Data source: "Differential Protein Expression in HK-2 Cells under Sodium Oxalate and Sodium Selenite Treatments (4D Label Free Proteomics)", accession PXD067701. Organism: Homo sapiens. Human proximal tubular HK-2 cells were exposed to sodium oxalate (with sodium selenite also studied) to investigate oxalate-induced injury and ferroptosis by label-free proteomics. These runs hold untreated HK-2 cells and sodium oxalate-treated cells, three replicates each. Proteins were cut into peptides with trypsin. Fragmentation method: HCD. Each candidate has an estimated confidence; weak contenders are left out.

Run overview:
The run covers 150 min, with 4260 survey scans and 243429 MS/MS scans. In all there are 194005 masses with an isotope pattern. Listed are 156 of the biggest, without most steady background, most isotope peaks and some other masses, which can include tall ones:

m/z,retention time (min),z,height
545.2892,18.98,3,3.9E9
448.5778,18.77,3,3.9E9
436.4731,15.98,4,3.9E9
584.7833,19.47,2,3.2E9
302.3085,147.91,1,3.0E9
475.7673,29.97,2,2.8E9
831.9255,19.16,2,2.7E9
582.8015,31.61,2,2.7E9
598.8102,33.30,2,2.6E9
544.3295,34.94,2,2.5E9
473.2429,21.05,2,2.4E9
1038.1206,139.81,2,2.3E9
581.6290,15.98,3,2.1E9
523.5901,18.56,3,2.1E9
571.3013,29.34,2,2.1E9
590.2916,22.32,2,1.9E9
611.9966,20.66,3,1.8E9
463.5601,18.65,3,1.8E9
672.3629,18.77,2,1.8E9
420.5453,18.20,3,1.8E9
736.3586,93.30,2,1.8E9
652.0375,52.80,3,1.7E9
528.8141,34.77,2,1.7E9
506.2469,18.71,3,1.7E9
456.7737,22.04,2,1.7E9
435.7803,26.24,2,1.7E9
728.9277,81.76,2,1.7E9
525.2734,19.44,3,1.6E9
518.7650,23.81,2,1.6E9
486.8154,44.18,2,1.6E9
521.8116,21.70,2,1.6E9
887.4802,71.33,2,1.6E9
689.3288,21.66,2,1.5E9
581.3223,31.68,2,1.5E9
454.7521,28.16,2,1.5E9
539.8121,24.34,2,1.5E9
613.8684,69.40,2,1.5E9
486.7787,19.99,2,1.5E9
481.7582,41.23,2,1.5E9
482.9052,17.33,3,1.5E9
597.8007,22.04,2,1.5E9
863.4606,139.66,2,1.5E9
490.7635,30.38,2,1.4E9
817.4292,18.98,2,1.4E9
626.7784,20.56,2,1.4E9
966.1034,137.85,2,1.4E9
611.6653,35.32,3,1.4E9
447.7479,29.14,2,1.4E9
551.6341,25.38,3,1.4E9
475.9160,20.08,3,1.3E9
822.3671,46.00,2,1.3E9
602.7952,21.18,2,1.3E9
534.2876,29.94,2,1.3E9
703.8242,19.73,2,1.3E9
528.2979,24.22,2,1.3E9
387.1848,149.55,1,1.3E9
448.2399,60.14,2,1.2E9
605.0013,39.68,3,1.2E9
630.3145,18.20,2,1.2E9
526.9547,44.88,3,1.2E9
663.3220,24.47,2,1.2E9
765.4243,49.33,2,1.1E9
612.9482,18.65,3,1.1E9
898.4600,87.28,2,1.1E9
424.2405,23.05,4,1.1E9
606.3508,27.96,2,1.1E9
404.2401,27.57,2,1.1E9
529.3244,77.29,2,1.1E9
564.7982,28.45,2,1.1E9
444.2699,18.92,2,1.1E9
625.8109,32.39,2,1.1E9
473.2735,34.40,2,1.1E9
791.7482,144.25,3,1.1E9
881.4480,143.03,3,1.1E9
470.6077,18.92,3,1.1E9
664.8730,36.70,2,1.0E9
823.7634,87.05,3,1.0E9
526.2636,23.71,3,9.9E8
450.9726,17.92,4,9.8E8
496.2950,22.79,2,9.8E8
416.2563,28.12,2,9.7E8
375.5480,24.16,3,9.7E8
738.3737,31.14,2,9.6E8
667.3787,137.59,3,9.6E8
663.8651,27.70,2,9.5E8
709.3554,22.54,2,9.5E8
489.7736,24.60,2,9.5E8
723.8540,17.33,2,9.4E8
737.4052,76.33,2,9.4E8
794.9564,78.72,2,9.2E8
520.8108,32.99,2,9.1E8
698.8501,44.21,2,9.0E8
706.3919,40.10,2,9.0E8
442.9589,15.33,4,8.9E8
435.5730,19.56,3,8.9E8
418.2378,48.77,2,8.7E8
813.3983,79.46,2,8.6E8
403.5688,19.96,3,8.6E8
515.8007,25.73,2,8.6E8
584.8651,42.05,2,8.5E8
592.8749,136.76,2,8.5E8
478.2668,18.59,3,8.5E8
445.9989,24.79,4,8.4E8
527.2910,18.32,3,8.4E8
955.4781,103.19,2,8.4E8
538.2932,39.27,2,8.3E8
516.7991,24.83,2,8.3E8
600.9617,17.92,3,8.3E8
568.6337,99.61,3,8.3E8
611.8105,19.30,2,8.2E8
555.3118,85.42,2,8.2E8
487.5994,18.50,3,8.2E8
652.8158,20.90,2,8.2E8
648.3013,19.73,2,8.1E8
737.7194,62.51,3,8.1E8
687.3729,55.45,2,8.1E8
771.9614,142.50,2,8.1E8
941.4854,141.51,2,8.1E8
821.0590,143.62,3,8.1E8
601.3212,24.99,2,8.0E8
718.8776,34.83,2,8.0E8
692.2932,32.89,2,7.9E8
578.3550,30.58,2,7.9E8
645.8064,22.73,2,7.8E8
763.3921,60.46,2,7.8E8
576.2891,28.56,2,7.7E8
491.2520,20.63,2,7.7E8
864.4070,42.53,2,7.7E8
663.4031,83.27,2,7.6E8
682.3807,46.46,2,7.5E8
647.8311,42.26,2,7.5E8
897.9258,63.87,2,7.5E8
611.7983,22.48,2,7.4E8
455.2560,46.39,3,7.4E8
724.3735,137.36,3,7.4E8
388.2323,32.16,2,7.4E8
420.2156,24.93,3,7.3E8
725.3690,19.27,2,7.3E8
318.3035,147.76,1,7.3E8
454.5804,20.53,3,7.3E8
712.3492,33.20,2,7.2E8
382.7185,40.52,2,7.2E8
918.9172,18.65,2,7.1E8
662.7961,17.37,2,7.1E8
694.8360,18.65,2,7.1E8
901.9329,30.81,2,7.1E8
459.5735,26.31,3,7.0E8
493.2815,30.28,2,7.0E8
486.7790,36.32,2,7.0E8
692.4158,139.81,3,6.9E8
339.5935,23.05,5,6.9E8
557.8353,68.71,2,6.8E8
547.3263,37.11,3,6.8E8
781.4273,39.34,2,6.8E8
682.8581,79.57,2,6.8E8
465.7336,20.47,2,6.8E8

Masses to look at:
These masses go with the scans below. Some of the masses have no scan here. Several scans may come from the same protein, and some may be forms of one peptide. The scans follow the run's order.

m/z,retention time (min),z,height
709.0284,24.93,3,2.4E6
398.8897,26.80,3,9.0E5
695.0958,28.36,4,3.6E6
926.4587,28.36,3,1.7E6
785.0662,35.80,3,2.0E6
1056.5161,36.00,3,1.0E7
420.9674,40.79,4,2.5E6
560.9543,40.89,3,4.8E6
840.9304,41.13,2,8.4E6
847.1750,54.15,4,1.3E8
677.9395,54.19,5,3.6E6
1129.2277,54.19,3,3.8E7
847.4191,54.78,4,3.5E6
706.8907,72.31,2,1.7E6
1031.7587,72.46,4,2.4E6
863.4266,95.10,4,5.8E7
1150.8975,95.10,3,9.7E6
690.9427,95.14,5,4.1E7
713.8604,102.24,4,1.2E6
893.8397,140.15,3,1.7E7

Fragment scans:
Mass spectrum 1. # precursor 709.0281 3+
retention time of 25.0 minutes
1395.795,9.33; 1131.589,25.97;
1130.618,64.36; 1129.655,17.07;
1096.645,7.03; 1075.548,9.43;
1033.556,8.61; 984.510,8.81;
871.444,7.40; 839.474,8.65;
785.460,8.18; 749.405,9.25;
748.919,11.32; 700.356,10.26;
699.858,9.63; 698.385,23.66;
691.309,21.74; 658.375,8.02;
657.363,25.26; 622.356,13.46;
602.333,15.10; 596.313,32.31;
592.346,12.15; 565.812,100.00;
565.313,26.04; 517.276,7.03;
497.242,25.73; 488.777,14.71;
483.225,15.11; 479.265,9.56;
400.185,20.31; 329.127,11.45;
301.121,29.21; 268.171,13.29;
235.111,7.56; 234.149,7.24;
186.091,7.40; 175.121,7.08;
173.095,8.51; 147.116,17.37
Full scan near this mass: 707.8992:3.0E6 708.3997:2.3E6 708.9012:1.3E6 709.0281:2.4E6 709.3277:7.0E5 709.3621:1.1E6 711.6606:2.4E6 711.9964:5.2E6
Possible sequences: {"C[Carbamidomethyl]PANWTPDSPTIKPSPAASK": "90%"}
Annotated peaks: 147.116 -> y1; 234.149 -> y2; 329.127 -> b3; 592.346 -> y12^2+; 657.363 -> y7; 698.385 -> y14^2+; 748.919 -> y15^2+; 785.460 -> y8; 1096.645 -> y11

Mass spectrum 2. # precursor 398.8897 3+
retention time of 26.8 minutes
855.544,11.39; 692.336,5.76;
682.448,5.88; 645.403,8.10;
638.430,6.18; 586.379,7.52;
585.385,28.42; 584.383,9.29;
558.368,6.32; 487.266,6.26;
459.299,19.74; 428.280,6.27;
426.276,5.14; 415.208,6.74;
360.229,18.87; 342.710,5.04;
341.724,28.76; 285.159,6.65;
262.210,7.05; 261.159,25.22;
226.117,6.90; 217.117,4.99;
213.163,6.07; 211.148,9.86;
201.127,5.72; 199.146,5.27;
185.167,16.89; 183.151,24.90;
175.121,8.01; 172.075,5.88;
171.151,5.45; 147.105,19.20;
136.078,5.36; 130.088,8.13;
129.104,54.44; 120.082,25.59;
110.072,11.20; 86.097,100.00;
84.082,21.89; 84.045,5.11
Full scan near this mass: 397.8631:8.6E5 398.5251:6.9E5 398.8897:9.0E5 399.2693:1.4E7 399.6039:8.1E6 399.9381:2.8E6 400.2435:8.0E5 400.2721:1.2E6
Possible sequences: none found

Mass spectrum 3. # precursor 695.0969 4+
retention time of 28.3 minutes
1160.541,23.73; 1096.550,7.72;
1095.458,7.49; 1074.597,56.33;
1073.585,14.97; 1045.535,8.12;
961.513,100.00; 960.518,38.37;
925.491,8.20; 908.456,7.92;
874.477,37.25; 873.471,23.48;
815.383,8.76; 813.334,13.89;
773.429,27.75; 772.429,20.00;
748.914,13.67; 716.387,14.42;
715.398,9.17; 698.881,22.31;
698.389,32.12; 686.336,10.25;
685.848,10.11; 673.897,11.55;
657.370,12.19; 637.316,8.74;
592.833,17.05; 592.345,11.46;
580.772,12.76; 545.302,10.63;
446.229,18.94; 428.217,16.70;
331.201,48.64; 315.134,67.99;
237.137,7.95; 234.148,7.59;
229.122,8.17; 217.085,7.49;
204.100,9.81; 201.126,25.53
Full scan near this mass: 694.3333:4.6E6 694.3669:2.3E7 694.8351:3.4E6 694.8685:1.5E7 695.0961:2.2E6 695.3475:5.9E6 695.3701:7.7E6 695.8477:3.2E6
Relative to scan 1, the neutral mass is about 652.30 Da heavier. The peaks in common include that scan's y2, y7, y12^2+, y14^2+ and y15^2+.
Possible sequences: {"ETHGEVC[Carbamidomethyl]PANWTPDSPTIKPSPAASK": "90%"}
Annotated peaks: 234.148 -> y2; 237.137 -> y5^2+; 592.345 -> y12^2+; 657.370 -> y7; 698.389 -> y14^2+; 748.914 -> y15^2+; 813.334 -> b7; 925.491 -> y18-18^2+; 1095.458 -> b10

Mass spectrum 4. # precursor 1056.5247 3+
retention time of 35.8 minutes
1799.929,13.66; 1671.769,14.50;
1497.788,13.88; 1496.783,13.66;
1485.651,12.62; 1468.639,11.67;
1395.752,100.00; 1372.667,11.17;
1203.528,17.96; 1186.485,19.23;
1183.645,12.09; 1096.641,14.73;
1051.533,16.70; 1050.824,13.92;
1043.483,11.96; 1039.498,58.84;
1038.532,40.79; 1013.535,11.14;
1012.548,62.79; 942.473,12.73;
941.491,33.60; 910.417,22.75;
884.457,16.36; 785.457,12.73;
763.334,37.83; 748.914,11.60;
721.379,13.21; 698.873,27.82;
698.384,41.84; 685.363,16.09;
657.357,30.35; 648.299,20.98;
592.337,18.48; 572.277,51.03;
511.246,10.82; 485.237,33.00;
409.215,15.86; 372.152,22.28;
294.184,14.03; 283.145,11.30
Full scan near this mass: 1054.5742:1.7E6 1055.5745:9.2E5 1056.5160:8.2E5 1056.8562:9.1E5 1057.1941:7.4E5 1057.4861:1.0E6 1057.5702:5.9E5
Compared with scan 3, the neutral mass is about 390.19 Da heavier. The peaks in common include scan 3's y7, y12^2+, y14^2+ and y15^2+. Moved by the same mass: that scan's b7 to 1203.528 (b10 here), b10 to 1485.651 (b13 here).
Possible sequences: {"QYVETHGEVC[Carbamidomethyl]PANWTPDSPTIKPSPAASK": "90%"}
Annotated peaks: 592.337 -> y12^2+; 657.357 -> y7; 698.384 -> y14^2+; 748.914 -> y15^2+; 785.457 -> y8; 1043.483 -> b9; 1050.824 -> precursor-17^3+; 1096.641 -> y11; 1183.645 -> y12; 1186.485 -> b10-17; 1203.528 -> b10; 1395.752 -> y14; 1468.639 -> b13-17; 1485.651 -> b13; 1496.783 -> y15; 1497.788 -> y15 iso1

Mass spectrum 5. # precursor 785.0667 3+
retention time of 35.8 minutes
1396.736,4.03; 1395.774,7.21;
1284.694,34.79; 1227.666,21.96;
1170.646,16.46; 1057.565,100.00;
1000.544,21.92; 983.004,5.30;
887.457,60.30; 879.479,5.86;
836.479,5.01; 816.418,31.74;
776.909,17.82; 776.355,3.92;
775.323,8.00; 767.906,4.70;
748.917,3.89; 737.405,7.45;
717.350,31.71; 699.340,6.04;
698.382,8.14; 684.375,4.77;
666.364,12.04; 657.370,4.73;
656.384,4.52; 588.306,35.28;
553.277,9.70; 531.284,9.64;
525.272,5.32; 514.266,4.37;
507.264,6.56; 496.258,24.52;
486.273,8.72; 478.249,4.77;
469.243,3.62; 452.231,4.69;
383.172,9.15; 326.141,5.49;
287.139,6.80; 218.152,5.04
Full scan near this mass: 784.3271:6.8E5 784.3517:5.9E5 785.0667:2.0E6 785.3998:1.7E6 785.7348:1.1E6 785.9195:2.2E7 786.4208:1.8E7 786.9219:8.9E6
Possible sequences: {"EVC[Carbamidomethyl]PANWTPDSPTIKPSPAASK": "30%"}
Annotated peaks: 657.370 -> y7; 698.382 -> y14^2+; 983.004 -> y19^2+; 1395.774 -> y14

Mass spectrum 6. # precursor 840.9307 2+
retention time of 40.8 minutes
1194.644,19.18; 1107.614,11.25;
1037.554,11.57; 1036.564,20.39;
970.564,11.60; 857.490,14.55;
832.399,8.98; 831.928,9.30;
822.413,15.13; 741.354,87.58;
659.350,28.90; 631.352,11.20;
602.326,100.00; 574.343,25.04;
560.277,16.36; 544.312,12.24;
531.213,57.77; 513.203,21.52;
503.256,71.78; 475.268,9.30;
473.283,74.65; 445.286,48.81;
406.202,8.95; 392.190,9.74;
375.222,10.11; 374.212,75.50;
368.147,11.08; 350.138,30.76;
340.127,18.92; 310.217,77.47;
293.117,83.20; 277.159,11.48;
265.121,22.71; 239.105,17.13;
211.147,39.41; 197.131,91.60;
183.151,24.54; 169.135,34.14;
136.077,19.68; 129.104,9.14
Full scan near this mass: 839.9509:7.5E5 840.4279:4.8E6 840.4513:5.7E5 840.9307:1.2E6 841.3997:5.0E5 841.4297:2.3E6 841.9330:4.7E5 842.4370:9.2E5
Possible sequences: {"DSHFSHLAWINTPR": "50%"}
Annotated peaks: 340.127 -> b3; 832.399 -> precursor-17^2+; 970.564 -> y8; 1107.614 -> y9; 1194.644 -> y10

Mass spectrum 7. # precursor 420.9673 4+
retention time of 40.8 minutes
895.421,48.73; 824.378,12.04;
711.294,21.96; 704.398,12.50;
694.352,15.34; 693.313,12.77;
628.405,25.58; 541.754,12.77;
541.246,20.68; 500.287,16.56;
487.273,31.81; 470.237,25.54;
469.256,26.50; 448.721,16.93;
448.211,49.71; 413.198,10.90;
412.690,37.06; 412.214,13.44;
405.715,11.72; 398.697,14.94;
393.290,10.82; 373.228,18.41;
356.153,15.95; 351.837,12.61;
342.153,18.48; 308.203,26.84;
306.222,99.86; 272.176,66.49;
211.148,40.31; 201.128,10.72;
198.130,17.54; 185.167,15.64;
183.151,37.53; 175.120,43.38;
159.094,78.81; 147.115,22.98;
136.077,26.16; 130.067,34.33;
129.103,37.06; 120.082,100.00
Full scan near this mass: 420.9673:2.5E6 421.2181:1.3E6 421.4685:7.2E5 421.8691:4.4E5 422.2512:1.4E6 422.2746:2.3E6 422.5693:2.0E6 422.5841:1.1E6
Possible sequences: {"DSHFSHLAWINTPR": "90%"}
Annotated peaks: 120.082 -> Imm-F; 159.094 -> Imm-W; 175.120 -> y1; 272.176 -> y2; 356.153 -> b6^2+; 373.228 -> y3; 412.690 -> b7^2+; 448.211 -> b8^2+; 469.256 -> y4-18; 470.237 -> y4-17; 487.273 -> y4; 541.246 -> b9^2+; 711.294 -> b6; 824.378 -> b7; 895.421 -> b8

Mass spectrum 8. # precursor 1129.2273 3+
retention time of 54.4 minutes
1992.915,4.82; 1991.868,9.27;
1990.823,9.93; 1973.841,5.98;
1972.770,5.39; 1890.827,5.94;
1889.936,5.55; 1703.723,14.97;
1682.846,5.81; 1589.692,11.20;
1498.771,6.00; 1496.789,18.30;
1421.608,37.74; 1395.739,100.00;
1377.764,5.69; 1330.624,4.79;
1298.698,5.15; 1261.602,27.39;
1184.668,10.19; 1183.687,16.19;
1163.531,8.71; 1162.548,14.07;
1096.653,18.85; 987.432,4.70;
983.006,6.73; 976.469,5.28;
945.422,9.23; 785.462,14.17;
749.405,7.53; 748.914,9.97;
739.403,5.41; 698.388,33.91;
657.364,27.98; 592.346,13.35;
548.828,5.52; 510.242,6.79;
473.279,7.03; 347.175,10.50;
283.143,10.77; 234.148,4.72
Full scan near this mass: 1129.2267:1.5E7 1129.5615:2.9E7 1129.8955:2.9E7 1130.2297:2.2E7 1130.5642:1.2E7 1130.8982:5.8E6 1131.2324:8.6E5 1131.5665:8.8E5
Relative to scan 4, this peptide measures about 218.11 Da heavier. The peaks in common include that scan's y7, y8, y11, y12^2+, y14, y14^2+, y15 and y15^2+. Moved by the same mass: scan 4's b9 to 1261.602 (b11 here), b10 to 1421.608 (b12 here), b13 to 1703.723 (b15 here).
Possible sequences: {"AFQYVETHGEVC[Carbamidomethyl]PANWTPDSPTIKPSPAASK": "99%"}
Annotated peaks: 234.148 -> y2; 283.143 -> internal PAN; 347.175 -> b3; 473.279 -> y5; 510.242 -> b4; 548.828 -> y11^2+; 592.346 -> y12^2+; 657.364 -> y7; 698.388 -> y14^2+; 748.914 -> y15^2+; 785.462 -> y8; 945.422 -> b16^2+; 976.469 -> b8; 983.006 -> y19^2+; 987.432 -> b17-17^2+; 1096.653 -> y11; 1162.548 -> b10; 1183.687 -> y12; 1261.602 -> b11; 1298.698 -> y13; 1377.764 -> y14-18; 1395.739 -> y14; 1421.608 -> b12; 1496.789 -> y15; 1589.692 -> b14; 1703.723 -> b15; 1973.841 -> b17-17

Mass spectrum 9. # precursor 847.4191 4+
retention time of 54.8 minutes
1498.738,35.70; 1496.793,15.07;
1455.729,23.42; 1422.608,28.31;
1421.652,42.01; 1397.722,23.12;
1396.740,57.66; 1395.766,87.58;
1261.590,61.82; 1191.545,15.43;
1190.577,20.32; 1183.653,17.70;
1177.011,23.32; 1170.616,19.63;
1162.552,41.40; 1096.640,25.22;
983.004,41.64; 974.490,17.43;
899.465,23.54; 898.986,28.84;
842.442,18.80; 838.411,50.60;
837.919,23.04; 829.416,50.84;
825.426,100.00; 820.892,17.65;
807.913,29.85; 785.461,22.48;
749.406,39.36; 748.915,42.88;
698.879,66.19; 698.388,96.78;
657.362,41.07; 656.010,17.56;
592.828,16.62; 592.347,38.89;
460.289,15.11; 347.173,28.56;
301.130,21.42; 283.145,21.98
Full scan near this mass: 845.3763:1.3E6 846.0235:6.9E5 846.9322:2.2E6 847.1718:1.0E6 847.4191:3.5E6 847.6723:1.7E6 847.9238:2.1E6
Possible sequences: {"AFQYVETHGEVC[Carbamidomethyl]PAN[Deamidated]WTPDSPTIKPSPAASK": "35%", "AFQYVETHGEVC[Carbamidomethyl]PANWTPDSPTIKPSPAASK at M+1": "30%"}
Annotated peaks under the best match: 347.173 -> b3; 592.347 -> y12^2+; 656.010 -> y19^3+; 657.362 -> y7; 698.388 -> y14^2+; 748.915 -> y15^2+; 785.461 -> y8; 899.465 -> y17^2+; 974.490 -> y19-18^2+; 1096.640 -> y11; 1162.552 -> b10; 1261.590 -> b11; 1395.766 -> y14; 1421.652 -> b12; 1496.793 -> y15

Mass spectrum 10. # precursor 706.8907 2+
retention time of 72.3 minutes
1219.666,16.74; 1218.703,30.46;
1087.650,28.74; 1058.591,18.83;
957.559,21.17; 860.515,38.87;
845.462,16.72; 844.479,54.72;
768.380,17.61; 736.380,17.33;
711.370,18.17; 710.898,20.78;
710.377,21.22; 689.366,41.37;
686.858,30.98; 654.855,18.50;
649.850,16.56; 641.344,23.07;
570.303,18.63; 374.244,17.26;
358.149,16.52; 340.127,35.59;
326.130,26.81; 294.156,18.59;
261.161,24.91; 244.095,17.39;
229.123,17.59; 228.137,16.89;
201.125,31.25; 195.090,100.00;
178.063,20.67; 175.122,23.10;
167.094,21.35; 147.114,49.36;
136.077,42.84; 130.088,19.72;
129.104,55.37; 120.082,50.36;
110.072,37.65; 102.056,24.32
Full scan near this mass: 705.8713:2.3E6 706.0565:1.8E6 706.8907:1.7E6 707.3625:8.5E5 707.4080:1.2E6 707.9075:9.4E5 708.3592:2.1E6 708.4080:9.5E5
Possible sequences: {"GHMNIALLSDLTK": "70%"}
Annotated peaks: 110.072 -> Imm-H; 129.104 -> y1-18; 130.088 -> y1-17; 147.114 -> y1; 167.094 -> a2; 195.090 -> b2; 326.130 -> b3; 860.515 -> y8; 1087.650 -> y10; 1218.703 -> y11

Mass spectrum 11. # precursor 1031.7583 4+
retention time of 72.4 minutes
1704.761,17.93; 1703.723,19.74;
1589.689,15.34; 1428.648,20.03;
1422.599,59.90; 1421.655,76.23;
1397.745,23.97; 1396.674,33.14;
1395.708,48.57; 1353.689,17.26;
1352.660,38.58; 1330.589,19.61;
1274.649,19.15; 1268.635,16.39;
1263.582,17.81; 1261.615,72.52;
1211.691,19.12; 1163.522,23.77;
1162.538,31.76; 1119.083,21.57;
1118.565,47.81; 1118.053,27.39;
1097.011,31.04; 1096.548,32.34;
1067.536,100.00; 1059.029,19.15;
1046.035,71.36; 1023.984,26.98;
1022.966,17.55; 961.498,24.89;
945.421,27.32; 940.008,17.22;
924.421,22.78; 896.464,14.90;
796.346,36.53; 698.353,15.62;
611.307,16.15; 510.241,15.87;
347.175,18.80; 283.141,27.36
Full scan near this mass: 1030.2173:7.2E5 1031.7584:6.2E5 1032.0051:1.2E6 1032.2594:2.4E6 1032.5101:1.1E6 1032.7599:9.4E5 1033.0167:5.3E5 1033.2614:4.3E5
Possible sequences: no confident match

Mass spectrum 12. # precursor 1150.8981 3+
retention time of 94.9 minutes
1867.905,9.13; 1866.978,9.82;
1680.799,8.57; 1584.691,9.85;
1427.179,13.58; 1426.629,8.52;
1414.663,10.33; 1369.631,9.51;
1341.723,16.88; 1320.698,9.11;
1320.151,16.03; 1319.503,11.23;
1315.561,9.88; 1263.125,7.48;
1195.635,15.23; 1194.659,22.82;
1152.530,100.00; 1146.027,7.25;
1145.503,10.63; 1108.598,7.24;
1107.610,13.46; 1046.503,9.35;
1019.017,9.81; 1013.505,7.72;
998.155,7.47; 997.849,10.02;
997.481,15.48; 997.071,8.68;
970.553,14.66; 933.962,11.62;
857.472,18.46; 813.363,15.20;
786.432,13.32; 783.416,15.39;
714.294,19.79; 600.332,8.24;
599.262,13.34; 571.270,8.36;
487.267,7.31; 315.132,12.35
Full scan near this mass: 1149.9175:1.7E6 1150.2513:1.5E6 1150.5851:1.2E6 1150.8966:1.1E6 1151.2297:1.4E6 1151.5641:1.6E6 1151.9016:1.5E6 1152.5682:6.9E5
Possible sequences: {"ANEFHDVNC[Carbamidomethyl]EVVAVSVDSHFSHLAWINTPR": "99%"}
Annotated peaks: 315.132 -> b3; 487.267 -> y4; 571.270 -> a5; 599.262 -> b5; 714.294 -> b6; 783.416 -> y13^2+; 786.432 -> y6; 813.363 -> b7; 857.472 -> y7; 933.962 -> y16^2+; 970.553 -> y8; 1019.017 -> y18^2+; 1107.610 -> y9; 1194.659 -> y10; 1315.561 -> b11; 1341.723 -> y11; 1584.691 -> b14; 1680.799 -> y14

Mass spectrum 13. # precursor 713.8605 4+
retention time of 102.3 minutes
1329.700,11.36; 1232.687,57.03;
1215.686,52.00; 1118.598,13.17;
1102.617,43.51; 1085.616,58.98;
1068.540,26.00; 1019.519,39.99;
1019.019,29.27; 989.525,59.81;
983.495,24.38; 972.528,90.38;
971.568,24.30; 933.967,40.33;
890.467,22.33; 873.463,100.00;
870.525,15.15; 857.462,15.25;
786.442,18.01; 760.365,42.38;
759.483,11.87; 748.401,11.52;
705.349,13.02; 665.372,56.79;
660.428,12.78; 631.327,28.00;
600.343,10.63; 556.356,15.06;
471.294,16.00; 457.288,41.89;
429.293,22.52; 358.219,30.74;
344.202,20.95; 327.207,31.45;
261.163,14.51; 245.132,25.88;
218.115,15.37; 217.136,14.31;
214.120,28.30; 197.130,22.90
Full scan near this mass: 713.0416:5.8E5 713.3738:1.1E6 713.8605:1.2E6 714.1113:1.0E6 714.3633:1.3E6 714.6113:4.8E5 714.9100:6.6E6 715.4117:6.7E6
Compared with scan 12, this peptide measures about 598.26 Da lighter. The peaks in common include scan 12's y7, y16^2+ and y18^2+.
Possible sequences: {"DVNC[Carbamidomethyl]EVVAVSVDSHFSHLAWINTPR": "90%"}
Annotated peaks: 600.343 -> y5; 857.462 -> y7; 890.467 -> y15^2+; 933.967 -> y16^2+; 983.495 -> y17^2+; 1019.019 -> y18^2+; 1019.519 -> y18^2+ iso1; 1068.540 -> y19^2+

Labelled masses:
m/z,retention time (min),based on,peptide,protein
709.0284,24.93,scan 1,C[Carbamidomethyl]PANWTPDSPTIKPSPAASK,PRDX3
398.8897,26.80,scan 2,unlabelled,-
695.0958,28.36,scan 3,ETHGEVC[Carbamidomethyl]PANWTPDSPTIKPSPAASK,PRDX3
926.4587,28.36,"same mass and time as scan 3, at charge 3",ETHGEVC[Carbamidomethyl]PANWTPDSPTIKPSPAASK,PRDX3
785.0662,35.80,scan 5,EVC[Carbamidomethyl]PANWTPDSPTIKPSPAASK (only a guess),"PRDX3, if the peptide is right"
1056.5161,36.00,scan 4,QYVETHGEVC[Carbamidomethyl]PANWTPDSPTIKPSPAASK,PRDX3
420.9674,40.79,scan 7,DSHFSHLAWINTPR,PRDX3
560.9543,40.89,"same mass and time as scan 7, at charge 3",DSHFSHLAWINTPR,PRDX3
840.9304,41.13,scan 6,DSHFSHLAWINTPR (uncertain),"PRDX3, if the peptide is right"
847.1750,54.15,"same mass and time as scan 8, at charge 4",AFQYVETHGEVC[Carbamidomethyl]PANWTPDSPTIKPSPAASK,PRDX3
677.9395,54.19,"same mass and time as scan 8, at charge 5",AFQYVETHGEVC[Carbamidomethyl]PANWTPDSPTIKPSPAASK,PRDX3
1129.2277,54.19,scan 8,AFQYVETHGEVC[Carbamidomethyl]PANWTPDSPTIKPSPAASK,PRDX3
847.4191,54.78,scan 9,AFQYVETHGEVC[Carbamidomethyl]PAN[Deamidated]WTPDSPTIKPSPAASK (only a guess),"PRDX3, if the peptide is right"
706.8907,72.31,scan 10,GHMNIALLSDLTK (uncertain),"PRDX3, if the peptide is right"
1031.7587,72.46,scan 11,unlabelled,-
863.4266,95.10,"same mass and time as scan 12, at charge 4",ANEFHDVNC[Carbamidomethyl]EVVAVSVDSHFSHLAWINTPR,PRDX3
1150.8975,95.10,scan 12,ANEFHDVNC[Carbamidomethyl]EVVAVSVDSHFSHLAWINTPR,PRDX3
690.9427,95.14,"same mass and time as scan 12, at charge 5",ANEFHDVNC[Carbamidomethyl]EVVAVSVDSHFSHLAWINTPR,PRDX3
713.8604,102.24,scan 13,DVNC[Carbamidomethyl]EVVAVSVDSHFSHLAWINTPR,PRDX3
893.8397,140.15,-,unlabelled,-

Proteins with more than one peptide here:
- Scans 1, 3, 4, 7, 8, 12 and 13: 7 peptides of Thioredoxin-dependent peroxide reductase, mitochondrial (PRDX3, P30048). These scans cover residues 119-148 and 218-248 of its 256 residues. Scans 5, 6, 9 and 10 may belong here too.